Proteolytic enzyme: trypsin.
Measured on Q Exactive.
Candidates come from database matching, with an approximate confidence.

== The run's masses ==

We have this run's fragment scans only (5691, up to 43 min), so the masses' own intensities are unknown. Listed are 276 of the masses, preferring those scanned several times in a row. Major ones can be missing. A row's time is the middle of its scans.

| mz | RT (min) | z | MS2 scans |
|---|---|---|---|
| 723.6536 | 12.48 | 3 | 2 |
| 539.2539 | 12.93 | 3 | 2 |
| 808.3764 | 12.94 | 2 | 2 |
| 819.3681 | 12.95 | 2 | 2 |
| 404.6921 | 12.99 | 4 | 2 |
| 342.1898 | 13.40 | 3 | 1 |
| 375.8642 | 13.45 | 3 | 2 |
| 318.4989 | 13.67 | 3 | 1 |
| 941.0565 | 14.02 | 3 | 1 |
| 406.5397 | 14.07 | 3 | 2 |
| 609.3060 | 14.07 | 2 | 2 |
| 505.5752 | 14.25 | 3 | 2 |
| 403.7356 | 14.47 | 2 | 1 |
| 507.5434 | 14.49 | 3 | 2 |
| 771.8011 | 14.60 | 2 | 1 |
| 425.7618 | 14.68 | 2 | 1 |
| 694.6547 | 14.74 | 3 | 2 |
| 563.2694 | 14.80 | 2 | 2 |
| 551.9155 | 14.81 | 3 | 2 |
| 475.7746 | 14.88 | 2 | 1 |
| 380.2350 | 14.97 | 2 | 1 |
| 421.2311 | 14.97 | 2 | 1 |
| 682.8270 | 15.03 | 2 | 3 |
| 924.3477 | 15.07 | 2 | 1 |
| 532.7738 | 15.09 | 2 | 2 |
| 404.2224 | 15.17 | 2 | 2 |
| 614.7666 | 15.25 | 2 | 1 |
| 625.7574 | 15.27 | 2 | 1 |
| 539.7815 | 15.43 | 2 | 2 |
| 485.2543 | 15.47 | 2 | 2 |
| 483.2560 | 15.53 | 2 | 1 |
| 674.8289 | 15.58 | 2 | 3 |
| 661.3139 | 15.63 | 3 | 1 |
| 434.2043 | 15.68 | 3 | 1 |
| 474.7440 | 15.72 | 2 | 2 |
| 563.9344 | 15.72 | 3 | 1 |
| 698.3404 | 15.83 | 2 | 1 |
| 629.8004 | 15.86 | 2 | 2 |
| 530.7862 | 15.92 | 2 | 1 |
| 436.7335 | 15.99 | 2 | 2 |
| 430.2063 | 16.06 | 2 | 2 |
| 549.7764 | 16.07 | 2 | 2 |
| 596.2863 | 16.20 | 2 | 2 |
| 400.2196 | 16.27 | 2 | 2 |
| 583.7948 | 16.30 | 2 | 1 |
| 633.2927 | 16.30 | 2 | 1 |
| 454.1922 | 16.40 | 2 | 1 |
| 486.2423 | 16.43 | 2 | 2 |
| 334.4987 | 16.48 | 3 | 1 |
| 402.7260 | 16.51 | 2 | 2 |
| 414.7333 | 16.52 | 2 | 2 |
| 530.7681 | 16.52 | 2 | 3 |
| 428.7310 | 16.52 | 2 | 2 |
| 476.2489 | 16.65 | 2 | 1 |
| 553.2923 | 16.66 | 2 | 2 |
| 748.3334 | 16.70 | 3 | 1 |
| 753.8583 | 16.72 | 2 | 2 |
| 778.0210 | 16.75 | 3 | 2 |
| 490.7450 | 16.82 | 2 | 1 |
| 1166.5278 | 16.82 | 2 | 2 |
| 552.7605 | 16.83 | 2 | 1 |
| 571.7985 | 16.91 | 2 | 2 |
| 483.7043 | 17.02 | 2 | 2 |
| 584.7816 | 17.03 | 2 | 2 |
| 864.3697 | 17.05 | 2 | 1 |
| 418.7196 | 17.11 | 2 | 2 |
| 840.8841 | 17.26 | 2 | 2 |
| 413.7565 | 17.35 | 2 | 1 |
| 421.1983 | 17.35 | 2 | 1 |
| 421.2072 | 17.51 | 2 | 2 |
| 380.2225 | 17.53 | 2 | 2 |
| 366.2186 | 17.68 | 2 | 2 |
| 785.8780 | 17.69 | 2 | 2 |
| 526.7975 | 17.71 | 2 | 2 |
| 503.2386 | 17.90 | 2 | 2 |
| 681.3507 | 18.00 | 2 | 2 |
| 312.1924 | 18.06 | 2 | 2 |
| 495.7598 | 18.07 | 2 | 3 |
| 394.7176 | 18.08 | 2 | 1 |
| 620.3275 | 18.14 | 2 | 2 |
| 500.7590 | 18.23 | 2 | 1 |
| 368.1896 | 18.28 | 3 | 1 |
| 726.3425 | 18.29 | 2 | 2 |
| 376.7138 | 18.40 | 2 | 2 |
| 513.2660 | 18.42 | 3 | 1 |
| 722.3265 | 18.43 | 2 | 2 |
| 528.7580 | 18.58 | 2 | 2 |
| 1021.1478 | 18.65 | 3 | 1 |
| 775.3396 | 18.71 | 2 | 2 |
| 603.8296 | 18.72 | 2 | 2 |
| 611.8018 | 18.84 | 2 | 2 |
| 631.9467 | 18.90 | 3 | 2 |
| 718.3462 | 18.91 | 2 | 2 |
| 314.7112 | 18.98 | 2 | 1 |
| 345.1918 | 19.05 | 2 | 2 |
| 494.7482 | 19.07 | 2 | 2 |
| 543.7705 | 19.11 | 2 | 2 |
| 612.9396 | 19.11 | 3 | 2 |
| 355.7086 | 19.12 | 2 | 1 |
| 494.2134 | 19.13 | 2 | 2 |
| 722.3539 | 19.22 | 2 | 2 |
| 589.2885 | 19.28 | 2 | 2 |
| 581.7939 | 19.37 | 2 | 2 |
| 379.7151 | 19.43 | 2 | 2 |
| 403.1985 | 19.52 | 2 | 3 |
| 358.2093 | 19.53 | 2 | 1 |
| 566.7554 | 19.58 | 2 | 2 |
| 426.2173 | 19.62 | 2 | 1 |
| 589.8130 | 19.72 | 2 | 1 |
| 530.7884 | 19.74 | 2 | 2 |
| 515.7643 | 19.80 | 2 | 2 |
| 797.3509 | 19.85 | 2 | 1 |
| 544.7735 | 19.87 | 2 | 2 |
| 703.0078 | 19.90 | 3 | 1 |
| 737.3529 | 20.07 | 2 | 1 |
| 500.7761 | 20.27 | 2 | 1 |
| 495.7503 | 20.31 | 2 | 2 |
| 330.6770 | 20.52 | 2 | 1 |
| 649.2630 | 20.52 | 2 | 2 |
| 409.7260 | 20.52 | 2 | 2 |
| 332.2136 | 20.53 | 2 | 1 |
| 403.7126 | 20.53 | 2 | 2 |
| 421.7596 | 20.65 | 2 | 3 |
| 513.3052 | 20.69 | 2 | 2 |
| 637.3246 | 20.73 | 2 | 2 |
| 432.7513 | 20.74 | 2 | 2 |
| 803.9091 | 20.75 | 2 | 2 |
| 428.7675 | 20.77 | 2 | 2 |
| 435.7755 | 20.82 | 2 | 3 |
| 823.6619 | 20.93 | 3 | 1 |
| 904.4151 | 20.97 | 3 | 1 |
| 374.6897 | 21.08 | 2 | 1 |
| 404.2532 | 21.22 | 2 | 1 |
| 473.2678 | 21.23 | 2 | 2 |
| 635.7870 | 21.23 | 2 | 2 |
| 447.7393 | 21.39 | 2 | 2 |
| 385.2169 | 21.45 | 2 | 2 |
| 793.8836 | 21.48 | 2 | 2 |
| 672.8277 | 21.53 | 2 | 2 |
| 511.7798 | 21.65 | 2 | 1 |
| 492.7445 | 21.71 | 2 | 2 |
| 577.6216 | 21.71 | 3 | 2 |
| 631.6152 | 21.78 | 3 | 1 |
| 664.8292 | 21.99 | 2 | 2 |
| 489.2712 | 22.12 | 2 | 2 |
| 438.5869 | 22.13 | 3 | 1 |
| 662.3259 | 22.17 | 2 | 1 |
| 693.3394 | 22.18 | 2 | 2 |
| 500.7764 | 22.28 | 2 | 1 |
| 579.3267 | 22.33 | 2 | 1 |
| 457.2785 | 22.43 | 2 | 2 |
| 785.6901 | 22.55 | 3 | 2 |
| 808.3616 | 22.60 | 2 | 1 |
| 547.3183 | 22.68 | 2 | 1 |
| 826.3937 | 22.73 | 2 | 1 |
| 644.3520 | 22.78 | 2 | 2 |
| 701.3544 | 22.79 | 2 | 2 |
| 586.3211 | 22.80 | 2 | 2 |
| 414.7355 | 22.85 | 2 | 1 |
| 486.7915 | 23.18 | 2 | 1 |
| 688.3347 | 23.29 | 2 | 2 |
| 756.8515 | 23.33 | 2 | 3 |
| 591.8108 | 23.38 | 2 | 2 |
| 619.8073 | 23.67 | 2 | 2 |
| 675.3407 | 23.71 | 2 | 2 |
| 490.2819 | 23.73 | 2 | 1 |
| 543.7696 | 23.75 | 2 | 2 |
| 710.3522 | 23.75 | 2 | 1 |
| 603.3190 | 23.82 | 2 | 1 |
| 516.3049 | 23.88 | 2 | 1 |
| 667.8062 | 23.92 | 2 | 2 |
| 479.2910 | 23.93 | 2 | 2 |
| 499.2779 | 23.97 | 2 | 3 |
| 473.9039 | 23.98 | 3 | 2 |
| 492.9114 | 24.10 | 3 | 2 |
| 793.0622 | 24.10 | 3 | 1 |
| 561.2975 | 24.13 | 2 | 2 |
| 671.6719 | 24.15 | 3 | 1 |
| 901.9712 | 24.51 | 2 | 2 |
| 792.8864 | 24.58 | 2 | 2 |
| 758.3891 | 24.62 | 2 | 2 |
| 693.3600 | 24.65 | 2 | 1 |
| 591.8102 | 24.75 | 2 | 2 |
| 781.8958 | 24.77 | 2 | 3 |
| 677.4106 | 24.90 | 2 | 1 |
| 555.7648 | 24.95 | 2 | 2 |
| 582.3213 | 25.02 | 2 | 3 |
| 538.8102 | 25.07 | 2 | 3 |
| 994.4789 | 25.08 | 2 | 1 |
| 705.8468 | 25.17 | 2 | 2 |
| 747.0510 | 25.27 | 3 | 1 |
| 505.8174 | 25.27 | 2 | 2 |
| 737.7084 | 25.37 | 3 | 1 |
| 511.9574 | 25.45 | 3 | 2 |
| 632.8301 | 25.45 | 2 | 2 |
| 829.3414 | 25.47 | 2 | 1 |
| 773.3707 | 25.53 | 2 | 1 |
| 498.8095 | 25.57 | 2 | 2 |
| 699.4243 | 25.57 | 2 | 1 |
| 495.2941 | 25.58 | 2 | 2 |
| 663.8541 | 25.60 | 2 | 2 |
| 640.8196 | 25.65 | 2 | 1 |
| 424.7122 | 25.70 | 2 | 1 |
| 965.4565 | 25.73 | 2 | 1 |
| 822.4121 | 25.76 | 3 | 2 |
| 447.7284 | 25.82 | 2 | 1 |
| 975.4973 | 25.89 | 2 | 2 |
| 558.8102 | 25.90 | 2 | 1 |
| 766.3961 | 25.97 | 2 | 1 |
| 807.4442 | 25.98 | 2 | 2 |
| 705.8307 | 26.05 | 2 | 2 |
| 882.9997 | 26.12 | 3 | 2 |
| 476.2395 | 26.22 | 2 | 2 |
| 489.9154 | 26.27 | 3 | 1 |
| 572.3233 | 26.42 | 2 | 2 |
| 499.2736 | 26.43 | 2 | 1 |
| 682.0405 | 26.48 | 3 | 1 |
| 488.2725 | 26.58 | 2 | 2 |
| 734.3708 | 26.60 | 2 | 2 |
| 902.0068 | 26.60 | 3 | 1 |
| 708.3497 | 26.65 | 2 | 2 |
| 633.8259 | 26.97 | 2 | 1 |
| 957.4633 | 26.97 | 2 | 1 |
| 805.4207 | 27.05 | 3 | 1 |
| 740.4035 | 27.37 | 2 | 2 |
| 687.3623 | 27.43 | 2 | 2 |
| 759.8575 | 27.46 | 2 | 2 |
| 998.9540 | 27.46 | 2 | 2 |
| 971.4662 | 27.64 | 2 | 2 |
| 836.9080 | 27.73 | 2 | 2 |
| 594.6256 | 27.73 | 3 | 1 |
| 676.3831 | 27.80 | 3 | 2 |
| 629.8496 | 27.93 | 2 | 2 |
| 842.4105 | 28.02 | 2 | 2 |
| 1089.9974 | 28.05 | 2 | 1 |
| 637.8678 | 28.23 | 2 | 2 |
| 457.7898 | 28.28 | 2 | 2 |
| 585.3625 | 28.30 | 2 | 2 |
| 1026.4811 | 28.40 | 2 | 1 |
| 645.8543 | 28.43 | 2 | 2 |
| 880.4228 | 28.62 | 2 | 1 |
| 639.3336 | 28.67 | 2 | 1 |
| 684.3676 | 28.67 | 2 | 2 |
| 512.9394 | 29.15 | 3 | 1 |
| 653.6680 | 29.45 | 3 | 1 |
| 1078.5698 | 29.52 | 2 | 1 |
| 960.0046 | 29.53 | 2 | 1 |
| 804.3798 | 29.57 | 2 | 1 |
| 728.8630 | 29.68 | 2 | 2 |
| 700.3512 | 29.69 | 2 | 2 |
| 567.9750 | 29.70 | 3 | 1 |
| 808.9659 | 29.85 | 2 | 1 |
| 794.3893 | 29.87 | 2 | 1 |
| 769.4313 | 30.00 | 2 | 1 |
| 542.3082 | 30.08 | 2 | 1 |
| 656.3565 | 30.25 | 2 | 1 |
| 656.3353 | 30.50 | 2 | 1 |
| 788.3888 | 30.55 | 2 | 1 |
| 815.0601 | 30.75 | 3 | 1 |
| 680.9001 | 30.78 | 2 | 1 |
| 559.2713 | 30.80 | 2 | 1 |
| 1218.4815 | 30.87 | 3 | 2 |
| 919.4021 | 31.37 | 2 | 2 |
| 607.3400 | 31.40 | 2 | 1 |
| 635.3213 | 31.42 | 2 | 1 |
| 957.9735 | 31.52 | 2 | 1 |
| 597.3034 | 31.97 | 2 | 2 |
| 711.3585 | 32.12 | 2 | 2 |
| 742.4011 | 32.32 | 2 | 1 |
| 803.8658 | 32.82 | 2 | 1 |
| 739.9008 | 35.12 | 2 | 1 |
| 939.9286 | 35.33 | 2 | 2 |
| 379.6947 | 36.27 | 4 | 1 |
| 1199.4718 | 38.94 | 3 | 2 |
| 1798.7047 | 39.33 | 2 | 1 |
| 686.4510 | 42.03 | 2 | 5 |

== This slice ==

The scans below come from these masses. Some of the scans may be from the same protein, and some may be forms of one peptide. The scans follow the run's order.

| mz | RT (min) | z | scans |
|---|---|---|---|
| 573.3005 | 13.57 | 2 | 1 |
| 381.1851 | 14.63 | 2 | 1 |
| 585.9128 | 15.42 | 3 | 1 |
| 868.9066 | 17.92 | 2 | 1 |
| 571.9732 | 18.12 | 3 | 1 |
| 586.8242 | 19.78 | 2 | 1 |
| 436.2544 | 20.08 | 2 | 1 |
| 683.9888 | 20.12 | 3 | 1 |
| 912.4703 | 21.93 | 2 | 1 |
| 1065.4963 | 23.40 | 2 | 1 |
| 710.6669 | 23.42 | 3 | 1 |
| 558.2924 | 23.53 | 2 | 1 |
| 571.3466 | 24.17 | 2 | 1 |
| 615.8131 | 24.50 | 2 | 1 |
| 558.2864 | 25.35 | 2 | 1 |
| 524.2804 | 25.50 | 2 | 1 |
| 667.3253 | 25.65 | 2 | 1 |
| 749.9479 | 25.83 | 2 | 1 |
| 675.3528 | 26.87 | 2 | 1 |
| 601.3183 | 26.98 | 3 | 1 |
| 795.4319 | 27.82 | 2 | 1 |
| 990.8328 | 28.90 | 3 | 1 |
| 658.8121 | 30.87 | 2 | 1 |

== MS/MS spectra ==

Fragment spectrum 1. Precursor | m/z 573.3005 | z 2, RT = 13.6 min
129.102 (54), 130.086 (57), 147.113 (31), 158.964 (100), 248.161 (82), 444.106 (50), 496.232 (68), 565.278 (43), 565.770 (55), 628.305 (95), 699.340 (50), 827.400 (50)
Assigned peaks: 147.113 y1 +K, 248.161 y2 +T, 628.305 b6, 699.340 b7 +A, 827.400 b8 +Q, 129.102 y1-H2O, 130.086 y1-NH3
What it could be:
* LRGEGDAQATK | very high

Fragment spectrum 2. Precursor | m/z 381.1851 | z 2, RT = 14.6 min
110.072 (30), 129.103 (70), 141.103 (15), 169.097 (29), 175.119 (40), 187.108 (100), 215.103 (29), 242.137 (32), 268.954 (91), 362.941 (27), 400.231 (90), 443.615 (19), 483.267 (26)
Assigned peaks: 175.119 y1 +R, 400.231 y4 +PAG, 215.103 b2 +DV, 483.267 y5-CH4SO, 187.108 a2, 141.103 PA-CO internal, 169.097 PA internal
What it could be:
* DVM[+15.9949]PAGR | high

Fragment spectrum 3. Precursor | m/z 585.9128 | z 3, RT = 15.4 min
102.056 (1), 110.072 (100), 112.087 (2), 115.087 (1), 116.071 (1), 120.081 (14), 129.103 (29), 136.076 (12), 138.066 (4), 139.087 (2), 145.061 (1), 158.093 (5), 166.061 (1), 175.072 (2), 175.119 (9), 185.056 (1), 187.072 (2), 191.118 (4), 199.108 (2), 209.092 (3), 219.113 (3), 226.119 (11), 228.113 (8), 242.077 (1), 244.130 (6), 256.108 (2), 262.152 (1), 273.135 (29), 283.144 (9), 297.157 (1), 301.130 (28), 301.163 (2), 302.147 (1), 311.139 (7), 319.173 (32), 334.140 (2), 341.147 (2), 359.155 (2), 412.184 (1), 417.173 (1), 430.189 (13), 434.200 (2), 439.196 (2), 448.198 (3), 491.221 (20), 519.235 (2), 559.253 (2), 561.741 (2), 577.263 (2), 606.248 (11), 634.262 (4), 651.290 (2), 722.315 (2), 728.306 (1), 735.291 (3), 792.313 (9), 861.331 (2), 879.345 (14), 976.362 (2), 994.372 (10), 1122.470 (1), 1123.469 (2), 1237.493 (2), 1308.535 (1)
Assigned peaks: 175.119 y1 +R, 262.152 y2 +S, 319.173 y3 +G, 434.200 y4 +D, 491.221 y5 +G, 606.248 y6 +D, 735.291 y7 +E, 792.313 y8 +G, 879.345 y9 +S, 994.372 y10 +D, 1122.470 y11 +K, 561.741 y11(2+), 1237.493 y12 +D, 1308.535 y13 +A, 728.306 y14(2+) +F, 301.130 b2 +HY, 448.198 b3 +F, 519.235 b4 +A, 634.262 b5 +D, 439.196 b7(2+) +KD, 158.093 y1-NH3, 301.163 y3-H2O, 302.147 y3-NH3, 417.173 y4-NH3, 209.092 y4-NH3(2+), 861.331 y9-H2O, 976.362 y10-H2O, 430.189 b3-H2O, 273.135 a2, 145.061 SG internal, 187.072 AD internal, 191.118 FA-CO internal, 219.113 FA internal, 244.130 DK internal, 283.144 YF-CO internal, 311.139 YF internal, 334.140 FAD internal, 359.155 DKD internal, 102.056 Imm-E, 110.072 Imm-H, 112.087 Imm-R-NH3, 120.081 Imm-F, 136.076 Imm-Y, 1123.469 y11 isotope
What it could be:
* HYFADKDSGEDGDGSR | very high

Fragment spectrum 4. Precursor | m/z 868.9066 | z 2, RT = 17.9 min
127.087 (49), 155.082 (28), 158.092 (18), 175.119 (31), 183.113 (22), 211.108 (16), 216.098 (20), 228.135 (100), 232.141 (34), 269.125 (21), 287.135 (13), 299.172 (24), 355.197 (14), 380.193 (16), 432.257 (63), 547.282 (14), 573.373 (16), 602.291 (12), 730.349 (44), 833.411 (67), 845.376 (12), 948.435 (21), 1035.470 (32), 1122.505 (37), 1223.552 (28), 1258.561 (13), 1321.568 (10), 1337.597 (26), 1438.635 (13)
Assigned peaks: 175.119 y1 +R, 232.141 y2 +G, 432.257 y4 +SI, 547.282 y5 +D, 833.411 y8 +GTQ, 948.435 y9 +D, 1035.470 y10 +S, 1122.505 y11 +S, 1223.552 y12 +T, 1337.597 y13 +N, 1438.635 y14 +T, 228.135 b2 +LN, 299.172 b3 +A, 158.092 y1-NH3, 211.108 b2-NH3, 216.098 TN internal, 269.125 NAT-H2O internal, 287.135 NAT internal
What it could be:
* LNATNTSSDGTQDSIGR | very high

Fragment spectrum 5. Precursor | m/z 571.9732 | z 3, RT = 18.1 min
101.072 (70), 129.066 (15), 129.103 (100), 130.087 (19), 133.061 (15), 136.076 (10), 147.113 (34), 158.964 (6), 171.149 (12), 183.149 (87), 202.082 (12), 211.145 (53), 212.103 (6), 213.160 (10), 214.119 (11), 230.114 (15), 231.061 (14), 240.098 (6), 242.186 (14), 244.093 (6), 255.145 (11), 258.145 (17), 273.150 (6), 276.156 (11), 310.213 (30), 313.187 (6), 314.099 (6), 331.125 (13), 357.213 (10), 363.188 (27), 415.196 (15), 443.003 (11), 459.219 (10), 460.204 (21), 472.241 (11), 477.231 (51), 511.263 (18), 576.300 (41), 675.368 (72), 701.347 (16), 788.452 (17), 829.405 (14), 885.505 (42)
Assigned peaks: 147.113 y1 +K, 276.156 y2 +E, 363.188 y3 +S, 477.231 y4 +N, 576.300 y5 +V, 675.368 y6 +V, 788.452 y7 +I, 885.505 y8 +P, 242.186 b2 +LK, 357.213 b3 +D, 472.241 b4 +D, 701.347 b6 +TQ, 829.405 b7 +Q, 129.103 y1-H2O, 130.087 y1-NH3, 258.145 y2-H2O, 459.219 y4-H2O, 460.204 y4-NH3, 230.114 y4-H2O(2+), 183.149 PI-CO internal, 202.082 NS internal, 211.145 PI internal, 213.160 IV internal, 214.119 VN internal, 231.061 DD internal, 310.213 PIV internal, 313.187 VVN internal, 331.125 NSE internal, 101.072 Imm-Q
What it could be:
* LKDDTQQPIVVNSEK | very high

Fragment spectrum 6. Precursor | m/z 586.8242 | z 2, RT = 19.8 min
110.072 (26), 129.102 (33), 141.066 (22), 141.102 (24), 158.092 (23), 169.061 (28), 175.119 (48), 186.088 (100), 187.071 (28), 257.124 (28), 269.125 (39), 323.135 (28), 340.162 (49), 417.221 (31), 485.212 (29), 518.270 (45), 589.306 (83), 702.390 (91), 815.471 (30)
Assigned peaks: 175.119 y1 +R, 417.221 y5, 518.270 y6 +T, 589.306 y7 +A, 702.390 y8 +L, 815.471 y9 +I, 186.088 b2 +AN, 257.124 b3 +A, 169.061 b2-NH3, 340.162 b4-H2O, 158.092 a2
What it could be:
* ANATILATGGAGR | very high

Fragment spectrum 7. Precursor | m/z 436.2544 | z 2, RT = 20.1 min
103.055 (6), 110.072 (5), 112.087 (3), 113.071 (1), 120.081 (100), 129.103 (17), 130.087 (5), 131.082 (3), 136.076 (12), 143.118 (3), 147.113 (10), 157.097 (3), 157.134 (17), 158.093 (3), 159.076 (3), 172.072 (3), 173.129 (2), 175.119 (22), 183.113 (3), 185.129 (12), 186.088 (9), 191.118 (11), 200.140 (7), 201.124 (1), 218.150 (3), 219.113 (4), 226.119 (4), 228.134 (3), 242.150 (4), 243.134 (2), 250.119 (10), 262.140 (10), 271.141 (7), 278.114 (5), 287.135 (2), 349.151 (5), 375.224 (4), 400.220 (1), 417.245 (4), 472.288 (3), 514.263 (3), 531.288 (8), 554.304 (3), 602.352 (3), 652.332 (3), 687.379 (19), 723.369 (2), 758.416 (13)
Assigned peaks: 175.119 y1 +R, 417.245 y3 +IE, 531.288 y4 +N, 687.379 y6 +GV, 758.416 y7 +A, 185.129 b2 +LA, 242.150 b3 +G, 158.093 y1-NH3, 287.135 y2-NH3, 400.220 y3-NH3, 514.263 y4-NH3, 157.134 a2, 228.134 AGV internal, 271.141 GVN internal, 112.087 Imm-R-NH3
What it could be:
* LAGVNIER | very high

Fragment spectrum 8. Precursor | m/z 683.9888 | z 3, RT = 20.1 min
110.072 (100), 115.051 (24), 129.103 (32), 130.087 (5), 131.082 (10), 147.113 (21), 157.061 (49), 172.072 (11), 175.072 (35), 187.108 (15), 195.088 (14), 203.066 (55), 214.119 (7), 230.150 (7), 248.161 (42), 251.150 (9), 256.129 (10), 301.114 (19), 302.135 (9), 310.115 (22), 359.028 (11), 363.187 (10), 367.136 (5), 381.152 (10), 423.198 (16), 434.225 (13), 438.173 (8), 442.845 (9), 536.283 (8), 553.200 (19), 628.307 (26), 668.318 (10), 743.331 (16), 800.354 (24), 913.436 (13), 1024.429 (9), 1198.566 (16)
Assigned peaks: 147.113 y1 +K, 248.161 y2 +T, 363.187 y3 +D, 434.225 y4 +A, 628.307 y6 +GH, 743.331 y7 +N[+0.9840], 800.354 y8 +G, 913.436 y9 +L, 1198.566 y12 +GDI, 668.318 y13(2+) +H, 203.066 b2 +SD, 302.135 b3 +V, 1024.429 b10, 129.103 y1-H2O, 130.087 y1-NH3, 230.150 y2-H2O, 175.072 a2, 172.072 NG internal, 195.088 HG internal, 214.119 VN internal, 251.150 IH internal, 301.114 NGE internal, 310.115 HGD internal, 367.136 GN[+0.9840]GH internal, 381.152 N[+0.9840]GHA internal, 423.198 IHGD internal, 110.072 Imm-H
What it could be:
* SDVNGEIHGDILGN[+0.9840]GHADTK | very high

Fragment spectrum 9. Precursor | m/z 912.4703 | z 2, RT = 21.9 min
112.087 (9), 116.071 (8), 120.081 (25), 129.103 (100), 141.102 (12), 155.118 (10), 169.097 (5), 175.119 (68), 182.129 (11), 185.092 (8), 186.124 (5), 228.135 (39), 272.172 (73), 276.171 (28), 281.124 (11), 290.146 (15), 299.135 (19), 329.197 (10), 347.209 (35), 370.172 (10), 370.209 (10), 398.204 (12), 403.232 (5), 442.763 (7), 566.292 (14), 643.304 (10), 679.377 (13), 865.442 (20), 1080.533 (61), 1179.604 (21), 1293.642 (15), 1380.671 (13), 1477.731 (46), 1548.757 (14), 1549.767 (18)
Assigned peaks: 175.119 y1 +R, 290.146 y2 +D, 403.232 y3 +I, 566.292 y4 +Y, 679.377 y5 +I, 865.442 y7 +GE, 1080.533 y9 +SQ, 1179.604 y10 +V, 1293.642 y11 +N, 1380.671 y12 +S, 1477.731 y13 +P, 1548.757 y14 +A, 276.171 b2 +FK, 347.209 b3 +A, 329.197 b3-H2O, 141.102 AP-CO internal, 169.097 AP internal, 185.092 PS internal, 281.124 PSN-H2O internal, 299.135 PSN internal, 370.172 APSN internal, 398.204 PSNV internal, 112.087 Imm-R-NH3, 120.081 Imm-F, 1549.767 y14 isotope
What it could be:
* FKAPSNVSQGEIYIDR | very high

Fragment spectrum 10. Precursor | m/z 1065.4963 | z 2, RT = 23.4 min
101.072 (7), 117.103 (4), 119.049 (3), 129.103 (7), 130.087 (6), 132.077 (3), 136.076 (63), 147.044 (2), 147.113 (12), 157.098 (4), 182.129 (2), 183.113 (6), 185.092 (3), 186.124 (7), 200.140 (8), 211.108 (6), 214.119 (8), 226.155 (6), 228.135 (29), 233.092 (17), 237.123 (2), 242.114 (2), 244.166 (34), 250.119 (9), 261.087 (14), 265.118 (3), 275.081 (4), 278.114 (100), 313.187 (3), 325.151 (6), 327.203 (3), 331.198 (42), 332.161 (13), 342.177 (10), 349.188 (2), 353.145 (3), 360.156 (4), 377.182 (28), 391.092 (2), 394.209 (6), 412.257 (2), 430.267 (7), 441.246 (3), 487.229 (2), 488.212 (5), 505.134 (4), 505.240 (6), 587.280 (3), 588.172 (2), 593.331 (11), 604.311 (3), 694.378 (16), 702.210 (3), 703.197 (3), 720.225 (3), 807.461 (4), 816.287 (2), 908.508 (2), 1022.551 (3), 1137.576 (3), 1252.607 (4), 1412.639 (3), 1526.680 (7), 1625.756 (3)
Assigned peaks: 147.113 y1 +K, 244.166 y2 +P, 331.198 y3 +S, 430.267 y4 +V, 593.331 y5 +Y, 694.378 y6 +T, 807.461 y7 +I, 908.508 y8 +T, 1022.551 y9 +N, 1137.576 y10 +D, 1252.607 y11 +D, 1412.639 y12 +C[+57.0215], 1526.680 y13 +N, 1625.756 y14 +V, 278.114 b2 +YN, 377.182 b3 +V, 505.240 b4 +Q, 604.311 b5 +V, 129.103 y1-H2O, 130.087 y1-NH3, 226.155 y2-H2O, 313.187 y3-H2O, 412.257 y4-H2O, 261.087 b2-NH3, 360.156 b3-NH3, 487.229 b4-H2O, 488.212 b4-NH3, 587.280 b5-NH3, 250.119 a2, 349.188 a3, 157.098 SP-CO internal, 185.092 SP internal, 186.124 NV-CO internal, 200.140 VQ-CO internal, 214.119 NV internal, 228.135 VQ internal, 237.123 TY-CO internal, 265.118 TY internal, 275.081 NC[+57.0215] internal, 327.203 VQV internal, 342.177 NVQ internal, 391.092 C[+57.0215]DD internal, 441.246 NVQV internal, 505.134 NC[+57.0215]DD internal, 101.072 Imm-Q, 136.076 Imm-Y
What it could be:
* YNVQVNC[+57.0215]DDNTITYVSPK | very high

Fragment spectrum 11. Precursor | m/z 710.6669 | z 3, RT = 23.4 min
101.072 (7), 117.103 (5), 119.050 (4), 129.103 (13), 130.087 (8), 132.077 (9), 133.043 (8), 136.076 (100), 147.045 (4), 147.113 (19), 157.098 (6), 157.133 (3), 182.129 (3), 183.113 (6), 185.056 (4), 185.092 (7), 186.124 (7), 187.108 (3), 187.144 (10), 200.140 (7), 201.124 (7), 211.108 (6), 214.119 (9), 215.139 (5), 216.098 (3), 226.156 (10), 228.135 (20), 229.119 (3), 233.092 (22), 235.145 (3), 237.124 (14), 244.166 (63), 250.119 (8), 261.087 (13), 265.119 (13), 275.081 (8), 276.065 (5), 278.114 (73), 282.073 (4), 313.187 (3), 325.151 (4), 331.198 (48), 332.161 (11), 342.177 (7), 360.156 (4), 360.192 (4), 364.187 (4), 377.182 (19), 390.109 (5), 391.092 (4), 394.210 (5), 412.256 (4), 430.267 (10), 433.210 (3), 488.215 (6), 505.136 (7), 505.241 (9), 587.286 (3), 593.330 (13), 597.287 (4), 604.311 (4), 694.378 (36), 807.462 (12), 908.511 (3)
The same neutral mass as scan 10, at another charge and at about the same time. Recurring here: that scan's y1, y2, y3, y4, y5, y6, y7 and y8.
Assigned peaks: 147.113 y1 +K, 244.166 y2 +P, 331.198 y3 +S, 430.267 y4 +V, 593.330 y5 +Y, 694.378 y6 +T, 807.462 y7 +I, 908.511 y8 +T, 278.114 b2 +YN, 377.182 b3 +V, 505.241 b4 +Q, 604.311 b5 +V, 129.103 y1-H2O, 130.087 y1-NH3, 226.156 y2-H2O, 313.187 y3-H2O, 157.098 y3-H2O(2+), 412.256 y4-H2O, 261.087 b2-NH3, 360.156 b3-NH3, 488.215 b4-NH3, 587.286 b5-NH3, 250.119 a2, 185.092 SP internal, 186.124 NV-CO internal, 187.108 VS internal, 187.144 TI-CO internal, 200.140 VQ-CO internal, 214.119 NV internal, 215.139 TI internal, 216.098 NT internal, 228.135 VQ internal, 237.124 TY-CO internal, 265.119 TY internal, 275.081 NC[+57.0215] internal, 276.065 C[+57.0215]D internal, 342.177 NVQ internal, 364.187 TYV internal, 390.109 NC[+57.0215]D internal, 391.092 C[+57.0215]DD internal, 505.136 NC[+57.0215]DD internal, 101.072 Imm-Q, 133.043 Imm-C(cam), 136.076 Imm-Y
What it could be:
* YNVQVNC[+57.0215]DDNTITYVSPK | very high

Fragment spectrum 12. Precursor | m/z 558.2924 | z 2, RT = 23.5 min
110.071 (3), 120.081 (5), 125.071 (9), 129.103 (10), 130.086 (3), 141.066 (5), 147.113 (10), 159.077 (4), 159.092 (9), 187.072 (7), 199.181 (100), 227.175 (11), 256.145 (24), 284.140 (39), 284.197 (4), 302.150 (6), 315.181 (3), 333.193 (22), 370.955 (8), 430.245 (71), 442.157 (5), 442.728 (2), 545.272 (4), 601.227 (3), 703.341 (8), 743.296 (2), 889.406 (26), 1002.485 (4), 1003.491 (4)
Assigned peaks: 147.113 y1 +K, 333.193 y2 +W, 430.245 y3 +P, 545.272 y4 +D, 703.341 y6 +GT, 889.406 y8 +GE, 1002.485 y9 +I, 227.175 b2 +LI, 284.197 b3 +G, 129.103 y1-H2O, 130.086 y1-NH3, 315.181 y2-H2O, 199.181 a2, 141.066 GT-H2O internal, 159.077 GT internal, 187.072 GE internal, 256.145 PW-CO internal, 284.140 PW internal, 159.092 Imm-W, 1003.491 y9 isotope
What it could be:
* LIGEGTDPWK | very high

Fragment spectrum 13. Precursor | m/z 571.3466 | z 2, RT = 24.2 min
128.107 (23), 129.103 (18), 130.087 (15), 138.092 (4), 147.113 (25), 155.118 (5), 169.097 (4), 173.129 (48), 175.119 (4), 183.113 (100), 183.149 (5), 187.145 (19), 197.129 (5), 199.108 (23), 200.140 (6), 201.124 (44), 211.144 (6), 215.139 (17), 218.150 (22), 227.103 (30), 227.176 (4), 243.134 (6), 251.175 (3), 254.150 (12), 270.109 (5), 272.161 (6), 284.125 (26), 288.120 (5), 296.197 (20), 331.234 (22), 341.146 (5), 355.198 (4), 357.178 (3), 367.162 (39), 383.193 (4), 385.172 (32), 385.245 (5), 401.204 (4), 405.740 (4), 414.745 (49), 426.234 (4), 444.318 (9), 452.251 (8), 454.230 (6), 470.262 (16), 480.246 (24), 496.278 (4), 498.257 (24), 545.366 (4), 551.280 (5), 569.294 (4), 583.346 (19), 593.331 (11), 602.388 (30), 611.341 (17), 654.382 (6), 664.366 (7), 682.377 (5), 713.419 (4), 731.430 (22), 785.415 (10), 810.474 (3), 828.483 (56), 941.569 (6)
Assigned peaks: 147.113 y1 +K, 218.150 y2 +A, 331.234 y3 +L, 444.318 y4 +I, 545.366 y5 +T, 602.388 y6 +G, 731.430 y7 +E, 828.483 y8 +P, 414.745 y8(2+), 941.569 y9 +L, 201.124 b2 +VT, 129.103 y1-H2O, 130.087 y1-NH3, 200.140 y2-H2O, 713.419 y7-H2O, 810.474 y8-H2O, 405.740 y8-H2O(2+), 183.113 b2-H2O, 296.197 b3-H2O, 173.129 a2, 183.149 LP-CO internal, 187.145 TL-CO internal, 197.129 TL-H2O internal, 199.108 PE-CO internal, 211.144 LP internal, 215.139 TL internal, 227.103 PE internal, 227.176 IL internal, 254.150 GTI-H2O internal, 270.109 EGT-H2O internal, 272.161 GTI internal, 284.125 PEG internal, 288.120 EGT internal, 385.172 PEGT internal, 385.245 GTIL internal, 401.204 EGTI internal, 498.257 PEGTI internal, 611.341 PEGTIL internal
What it could be:
* VTLPEGTILAK | very high

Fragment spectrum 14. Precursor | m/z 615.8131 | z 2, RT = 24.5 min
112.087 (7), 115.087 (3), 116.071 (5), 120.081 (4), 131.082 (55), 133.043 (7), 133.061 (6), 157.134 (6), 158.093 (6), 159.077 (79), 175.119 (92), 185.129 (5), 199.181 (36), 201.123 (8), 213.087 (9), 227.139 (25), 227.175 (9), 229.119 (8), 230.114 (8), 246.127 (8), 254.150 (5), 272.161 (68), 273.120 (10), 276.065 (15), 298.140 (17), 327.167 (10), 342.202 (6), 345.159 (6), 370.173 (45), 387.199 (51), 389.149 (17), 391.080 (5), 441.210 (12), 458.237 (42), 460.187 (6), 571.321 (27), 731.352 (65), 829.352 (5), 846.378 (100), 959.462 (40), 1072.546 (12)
Assigned peaks: 175.119 y1 +R, 387.199 y3 +PD, 458.237 y4 +A, 571.321 y5 +L, 731.352 y6 +C[+57.0215], 846.378 y7 +D, 959.462 y8 +I, 1072.546 y9 +L, 159.077 b2 +SA, 272.161 b3 +L, 158.093 y1-NH3, 273.120 y2-NH3, 370.173 y3-NH3, 441.210 y4-NH3, 829.352 y7-NH3, 254.150 b3-H2O, 131.082 a2, 157.134 AL-CO internal, 185.129 AL internal, 199.181 LI-CO internal, 201.123 ID-CO internal, 213.087 PD internal, 227.175 LI internal, 229.119 ID internal, 276.065 DC[+57.0215] internal, 342.202 LID internal, 345.159 C[+57.0215]LA internal, 389.149 IDC[+57.0215] internal, 460.187 DC[+57.0215]LA internal, 112.087 Imm-R-NH3, 133.043 Imm-C(cam)
What it could be:
* SALIDC[+57.0215]LAPDR | very high

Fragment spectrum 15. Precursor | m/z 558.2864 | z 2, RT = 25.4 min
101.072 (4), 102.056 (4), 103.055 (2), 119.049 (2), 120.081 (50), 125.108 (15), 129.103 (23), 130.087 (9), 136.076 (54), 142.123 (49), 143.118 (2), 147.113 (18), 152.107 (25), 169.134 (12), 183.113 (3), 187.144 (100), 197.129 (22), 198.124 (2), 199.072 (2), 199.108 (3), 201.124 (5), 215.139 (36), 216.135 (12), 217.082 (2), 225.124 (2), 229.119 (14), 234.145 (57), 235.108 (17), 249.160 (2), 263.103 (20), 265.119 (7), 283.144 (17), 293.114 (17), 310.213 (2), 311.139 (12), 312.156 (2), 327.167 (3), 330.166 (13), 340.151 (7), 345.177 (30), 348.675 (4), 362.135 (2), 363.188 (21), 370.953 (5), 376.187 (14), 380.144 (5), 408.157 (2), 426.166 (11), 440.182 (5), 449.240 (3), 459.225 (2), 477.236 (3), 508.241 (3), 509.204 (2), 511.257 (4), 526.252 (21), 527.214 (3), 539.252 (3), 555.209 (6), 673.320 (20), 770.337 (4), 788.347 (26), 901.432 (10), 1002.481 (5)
Assigned peaks: 147.113 y1 +K, 234.145 y2 +S, 363.188 y3 +E, 526.252 y4 +Y, 673.320 y5 +F, 788.347 y6 +D, 901.432 y7 +I, 1002.481 y8 +T, 215.139 b2 +LT, 129.103 y1-H2O, 130.087 y1-NH3, 216.135 y2-H2O, 345.177 y3-H2O, 508.241 y4-H2O, 770.337 y6-H2O, 197.129 b2-H2O, 310.213 b3-H2O, 187.144 a2, 199.072 ES-H2O internal, 201.124 ID-CO internal, 217.082 ES internal, 229.119 ID internal, 235.108 DF-CO internal, 263.103 DF internal, 265.119 YE-CO internal, 283.144 FY-CO internal, 293.114 YE internal, 311.139 FY internal, 312.156 TID-H2O internal, 330.166 TID internal, 362.135 YES-H2O internal, 376.187 IDF internal, 380.144 YES internal, 426.166 DFY internal, 440.182 FYE internal, 477.236 TIDF internal, 527.214 FYES internal, 539.252 IDFY internal, 555.209 DFYE internal, 102.056 Imm-E, 120.081 Imm-F, 136.076 Imm-Y
What it could be:
* LTIDFYESK | very high

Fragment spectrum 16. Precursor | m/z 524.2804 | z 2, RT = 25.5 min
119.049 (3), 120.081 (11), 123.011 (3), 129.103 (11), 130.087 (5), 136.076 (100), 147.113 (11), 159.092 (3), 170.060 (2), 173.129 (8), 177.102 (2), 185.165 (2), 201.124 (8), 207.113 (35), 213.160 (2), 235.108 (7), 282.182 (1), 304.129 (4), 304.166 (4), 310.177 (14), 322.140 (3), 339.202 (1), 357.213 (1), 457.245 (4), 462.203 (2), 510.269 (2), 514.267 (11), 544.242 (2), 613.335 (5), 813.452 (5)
Assigned peaks: 147.113 y1 +K, 310.177 y2 +Y, 457.245 y3 +F, 514.267 y4 +G, 613.335 y5 +V, 813.452 y7 +SL, 235.108 b2 +AY, 322.140 b3 +S, 129.103 y1-H2O, 130.087 y1-NH3, 304.129 b3-H2O, 207.113 a2, 173.129 SL-CO internal, 185.165 LV-CO internal, 201.124 SL internal, 213.160 LV internal, 304.166 VGF internal, 357.213 SLVG internal, 120.081 Imm-F, 136.076 Imm-Y
What it could be:
* AYSLVGFYK | low
* AYSIVGFYK | low

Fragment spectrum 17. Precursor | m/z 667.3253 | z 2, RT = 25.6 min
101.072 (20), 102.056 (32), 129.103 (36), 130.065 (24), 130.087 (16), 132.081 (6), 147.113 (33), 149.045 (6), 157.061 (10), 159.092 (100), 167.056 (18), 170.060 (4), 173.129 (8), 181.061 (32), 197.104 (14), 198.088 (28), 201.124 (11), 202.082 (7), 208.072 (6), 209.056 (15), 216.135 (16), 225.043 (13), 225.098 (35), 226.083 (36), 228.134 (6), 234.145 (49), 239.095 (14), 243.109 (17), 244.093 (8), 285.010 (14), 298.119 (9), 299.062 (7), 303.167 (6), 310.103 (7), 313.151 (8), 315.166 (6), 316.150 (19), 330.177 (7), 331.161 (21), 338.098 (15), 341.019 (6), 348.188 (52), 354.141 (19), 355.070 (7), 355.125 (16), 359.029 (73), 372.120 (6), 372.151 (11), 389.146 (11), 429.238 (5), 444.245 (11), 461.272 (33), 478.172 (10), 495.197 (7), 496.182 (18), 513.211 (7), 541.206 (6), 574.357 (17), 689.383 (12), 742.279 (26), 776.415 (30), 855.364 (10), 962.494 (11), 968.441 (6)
Assigned peaks: 147.113 y1 +K, 234.145 y2 +S, 348.188 y3 +N, 461.272 y4 +L, 574.357 y5 +I, 689.383 y6 +D, 776.415 y7 +S, 962.494 y8 +W, 243.109 b2 +QN, 372.151 b3 +E, 129.103 y1-H2O, 130.087 y1-NH3, 216.135 y2-H2O, 330.177 y3-H2O, 331.161 y3-NH3, 444.245 y4-NH3, 225.098 b2-H2O, 226.083 b2-NH3, 354.141 b3-H2O, 355.125 b3-NH3, 541.206 b4-NH3, 742.279 b6-H2O, 855.364 b7-H2O, 968.441 b8-H2O, 101.072 a1, 202.082 NS internal, 228.134 LN internal, 244.093 NE internal, 315.166 LNS internal, 316.150 SDI internal, 389.146 WSD internal, 429.238 SDIL internal, 102.056 Imm-E, 159.092 Imm-W
What it could be:
* QNEWSDILNSK | very high

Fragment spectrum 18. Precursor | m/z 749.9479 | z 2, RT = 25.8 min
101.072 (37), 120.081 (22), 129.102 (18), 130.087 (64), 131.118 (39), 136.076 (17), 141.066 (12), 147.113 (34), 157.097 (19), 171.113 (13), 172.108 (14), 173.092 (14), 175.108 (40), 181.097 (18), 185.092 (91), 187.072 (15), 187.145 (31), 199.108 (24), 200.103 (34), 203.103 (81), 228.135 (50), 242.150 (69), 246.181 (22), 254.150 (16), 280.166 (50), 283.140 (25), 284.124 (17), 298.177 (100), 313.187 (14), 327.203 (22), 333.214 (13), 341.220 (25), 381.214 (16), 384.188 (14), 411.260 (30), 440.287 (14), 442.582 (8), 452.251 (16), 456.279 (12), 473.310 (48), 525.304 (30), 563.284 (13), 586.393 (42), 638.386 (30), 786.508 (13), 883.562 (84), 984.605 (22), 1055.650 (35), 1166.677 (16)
Assigned peaks: 147.113 y1 +K, 246.181 y2 +V, 473.310 y4 +NL, 586.393 y5 +I, 786.508 y7 +TV, 883.562 y8 +P, 984.605 y9 +T, 1055.650 y10 +A, 203.103 b2 +TT, 129.102 y1-H2O, 130.087 y1-NH3, 456.279 y4-NH3, 1166.677 y11-NH3, 185.092 b2-H2O, 298.177 b3-H2O, 175.108 a2, 171.113 TP-CO internal, 172.108 QA-CO internal, 173.092 AT internal, 181.097 TP-H2O internal, 199.108 TP internal, 200.103 QA internal, 228.135 IN internal, 242.150 IQ internal, 313.187 IQA internal, 327.203 VIN internal, 341.220 INL internal, 411.260 PTVI internal, 440.287 VINL internal, 525.304 PTVIN internal, 638.386 PTVINL internal, 101.072 Imm-Q
What it could be:
* TTIQATPTVINLVK | very high

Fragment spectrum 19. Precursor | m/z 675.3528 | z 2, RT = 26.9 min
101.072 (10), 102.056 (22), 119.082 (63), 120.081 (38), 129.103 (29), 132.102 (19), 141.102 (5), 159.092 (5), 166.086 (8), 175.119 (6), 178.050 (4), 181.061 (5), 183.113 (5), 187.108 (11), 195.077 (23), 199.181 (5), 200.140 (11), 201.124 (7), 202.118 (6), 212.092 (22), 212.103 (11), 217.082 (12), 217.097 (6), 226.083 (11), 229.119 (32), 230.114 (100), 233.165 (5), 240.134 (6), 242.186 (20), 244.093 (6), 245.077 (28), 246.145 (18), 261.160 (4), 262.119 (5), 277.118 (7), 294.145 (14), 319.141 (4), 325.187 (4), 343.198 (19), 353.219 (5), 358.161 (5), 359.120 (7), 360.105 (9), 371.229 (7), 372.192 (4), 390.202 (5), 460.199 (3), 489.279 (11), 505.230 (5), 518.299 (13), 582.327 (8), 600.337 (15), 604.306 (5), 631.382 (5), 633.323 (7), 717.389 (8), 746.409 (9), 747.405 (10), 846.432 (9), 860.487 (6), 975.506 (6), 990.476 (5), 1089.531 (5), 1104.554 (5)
Assigned peaks: 132.102 y1 +I, 246.145 y2 +N, 230.114 b2 +TQ, 343.198 b3 +L, 600.337 b5 +KE, 747.405 b6 +F, 860.487 b7 +L, 1104.554 b9 +DE, 229.119 y2-NH3, 358.161 y3-NH3, 990.476 y8-NH3, 212.103 b2-H2O, 325.187 b3-H2O, 582.327 b5-H2O, 202.118 a2, 353.219 LKE-H2O internal, 359.120 DEN internal, 371.229 LKE internal, 372.192 EFL-H2O internal, 390.202 EFL internal, 505.230 EFLD internal, 518.299 LKEF internal, 101.072 Imm-Q, 102.056 Imm-E, 120.081 Imm-F
What it could be:
* TQLKEFLDENI | very high

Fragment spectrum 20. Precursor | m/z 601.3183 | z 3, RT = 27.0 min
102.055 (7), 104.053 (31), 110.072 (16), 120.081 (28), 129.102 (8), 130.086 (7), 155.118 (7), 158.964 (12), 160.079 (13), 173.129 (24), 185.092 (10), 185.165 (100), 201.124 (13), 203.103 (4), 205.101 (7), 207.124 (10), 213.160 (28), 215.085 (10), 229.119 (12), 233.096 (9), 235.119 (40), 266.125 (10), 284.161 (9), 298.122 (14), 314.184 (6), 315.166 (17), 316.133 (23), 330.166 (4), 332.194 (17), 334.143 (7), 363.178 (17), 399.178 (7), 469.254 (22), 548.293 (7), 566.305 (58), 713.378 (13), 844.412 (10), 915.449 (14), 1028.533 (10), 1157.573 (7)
Assigned peaks: 332.194 y3 +QGK, 469.254 y4 +H, 566.305 y5 +P, 713.378 y6 +F, 844.412 y7 +M, 915.449 y8 +A, 1028.533 y9 +L, 1157.573 y10 +E, 213.160 b2 +LV, 129.102 y1-H2O, 130.086 y1-NH3, 314.184 y3-H2O, 315.166 y3-NH3, 185.165 a2, 173.129 TV-CO internal, 185.092 TT-H2O internal, 201.124 TV internal, 203.103 TT internal, 205.101 MT-CO internal, 207.124 PH-CO internal, 215.085 MT-H2O internal, 229.119 VE internal, 233.096 MT internal, 235.119 PH internal, 266.125 HQ internal, 316.133 MTT-H2O internal, 330.166 TVE internal, 334.143 MTT internal, 363.178 PHQ internal, 102.055 Imm-E, 104.053 Imm-M, 110.072 Imm-H, 120.081 Imm-F
What it could be:
* LVMTTVELAMFPHQGK | very high

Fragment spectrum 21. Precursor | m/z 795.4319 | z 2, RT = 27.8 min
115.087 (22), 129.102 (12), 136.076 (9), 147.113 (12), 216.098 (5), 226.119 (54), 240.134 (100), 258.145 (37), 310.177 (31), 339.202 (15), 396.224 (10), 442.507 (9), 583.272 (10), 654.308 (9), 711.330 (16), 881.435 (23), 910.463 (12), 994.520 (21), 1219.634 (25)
Assigned peaks: 147.113 y1 +K, 310.177 y2 +Y, 583.272 y5 +SAD, 654.308 y6 +A, 711.330 y7 +G, 881.435 y9 +GL, 994.520 y10 +L, 1219.634 y12 +PQ, 258.145 b3 +GSL, 129.102 y1-H2O, 240.134 b3-H2O, 216.098 GAS internal, 226.119 PQ internal, 339.202 LPQ internal, 396.224 PQLG internal, 136.076 Imm-Y
What it could be:
* GSLLPQLGLGASADYK | very high

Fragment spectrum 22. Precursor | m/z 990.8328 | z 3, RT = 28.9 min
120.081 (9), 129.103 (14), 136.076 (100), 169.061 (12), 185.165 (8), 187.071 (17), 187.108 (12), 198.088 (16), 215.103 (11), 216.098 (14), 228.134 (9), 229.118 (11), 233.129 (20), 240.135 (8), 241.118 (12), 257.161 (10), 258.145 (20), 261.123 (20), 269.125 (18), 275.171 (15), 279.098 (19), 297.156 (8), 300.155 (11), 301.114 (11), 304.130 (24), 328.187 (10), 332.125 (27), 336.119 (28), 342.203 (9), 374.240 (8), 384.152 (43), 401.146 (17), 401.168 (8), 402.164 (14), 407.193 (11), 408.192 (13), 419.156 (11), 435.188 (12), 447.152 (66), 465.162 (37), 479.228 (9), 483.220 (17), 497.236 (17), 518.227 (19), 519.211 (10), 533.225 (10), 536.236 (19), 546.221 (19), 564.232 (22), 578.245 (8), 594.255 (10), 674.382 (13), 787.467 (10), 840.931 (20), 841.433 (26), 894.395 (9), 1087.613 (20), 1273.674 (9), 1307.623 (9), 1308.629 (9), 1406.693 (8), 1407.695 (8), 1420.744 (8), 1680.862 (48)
Assigned peaks: 275.171 y2 +QK, 374.240 y3 +V, 674.382 y6 +TAQ, 787.467 y7 +I, 1087.613 y10 +GKD, 1273.674 y12 +AD, 1420.744 y13 +F, 1680.862 y15 +PY, 840.931 y15(2+), 187.071 b2 +EG, 465.162 b4 +YD, 564.232 b5 +V, 129.103 y1-H2O, 257.161 y2-H2O, 258.145 y2-NH3, 169.061 b2-H2O, 332.125 b3-H2O, 447.152 b4-H2O, 546.221 b5-H2O, 536.236 a5, 187.108 DV-CO internal, 198.088 NT-H2O internal, 215.103 DV internal, 216.098 NT internal, 228.134 QV internal, 229.118 LD internal, 233.129 PY-CO internal, 261.123 PY internal, 279.098 YD internal, 300.155 LDA internal, 301.114 DAN internal, 328.187 DVI internal, 336.119 GYD internal, 342.203 ILD internal, 402.164 DANT internal, 408.192 PYF internal, 435.188 GYDV internal, 479.228 PYFA internal, 594.255 PYFAD internal, 120.081 Imm-F, 136.076 Imm-Y, 841.433 y15(2+) isotope
What it could be:
* EGYDVILDANTVPYFADGKDITAQVQK | high

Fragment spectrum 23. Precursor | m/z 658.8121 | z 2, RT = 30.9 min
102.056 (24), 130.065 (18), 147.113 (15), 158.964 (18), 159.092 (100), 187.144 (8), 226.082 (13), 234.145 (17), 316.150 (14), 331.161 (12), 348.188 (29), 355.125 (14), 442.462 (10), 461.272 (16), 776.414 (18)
Against scan 17, the neutral mass is about 17.03 Da lighter. Shared peaks include scan 17's y1, y2, y3, y4 and y7. Moved by the same mass: that scan's b2 to 226.082, b3 to 355.125.
Assigned peaks: 147.113 y1 +K, 234.145 y2 +S, 348.188 y3 +N, 461.272 y4 +L, 776.414 y7 +SDI, 226.082 b2 +[-17.0265]-QN, 355.125 b3 +E, 331.161 y3-NH3, 316.150 SDI internal, 102.056 Imm-E, 159.092 Imm-W
What it could be:
* [-17.0265]-QNEWSDILNSK | very high

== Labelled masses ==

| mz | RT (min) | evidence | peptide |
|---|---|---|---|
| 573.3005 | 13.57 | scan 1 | LRGEGDAQATK |
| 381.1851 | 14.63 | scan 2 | DVM[+15.9949]PAGR |
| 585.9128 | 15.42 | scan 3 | HYFADKDSGEDGDGSR |
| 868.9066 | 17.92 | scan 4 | LNATNTSSDGTQDSIGR |
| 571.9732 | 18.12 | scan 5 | LKDDTQQPIVVNSEK |
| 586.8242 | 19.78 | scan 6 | ANATILATGGAGR |
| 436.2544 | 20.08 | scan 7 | LAGVNIER |
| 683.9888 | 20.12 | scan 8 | SDVNGEIHGDILGN[+0.9840]GHADTK |
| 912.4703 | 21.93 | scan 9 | FKAPSNVSQGEIYIDR |
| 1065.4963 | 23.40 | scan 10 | YNVQVNC[+57.0215]DDNTITYVSPK |
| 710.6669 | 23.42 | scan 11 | YNVQVNC[+57.0215]DDNTITYVSPK |
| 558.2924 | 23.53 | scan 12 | LIGEGTDPWK |
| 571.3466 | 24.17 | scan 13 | VTLPEGTILAK |
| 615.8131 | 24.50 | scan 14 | SALIDC[+57.0215]LAPDR |
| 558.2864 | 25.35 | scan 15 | LTIDFYESK |
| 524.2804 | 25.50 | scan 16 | AYSLVGFYK (I or L uncertain) |
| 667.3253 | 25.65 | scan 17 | QNEWSDILNSK |
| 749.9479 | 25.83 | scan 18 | TTIQATPTVINLVK |
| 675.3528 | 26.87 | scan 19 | TQLKEFLDENI |
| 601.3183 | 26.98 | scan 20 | LVMTTVELAMFPHQGK |
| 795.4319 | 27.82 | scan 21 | GSLLPQLGLGASADYK |
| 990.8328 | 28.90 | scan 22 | EGYDVILDANTVPYFADGKDITAQVQK |
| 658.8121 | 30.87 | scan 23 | [-17.0265]-QNEWSDILNSK |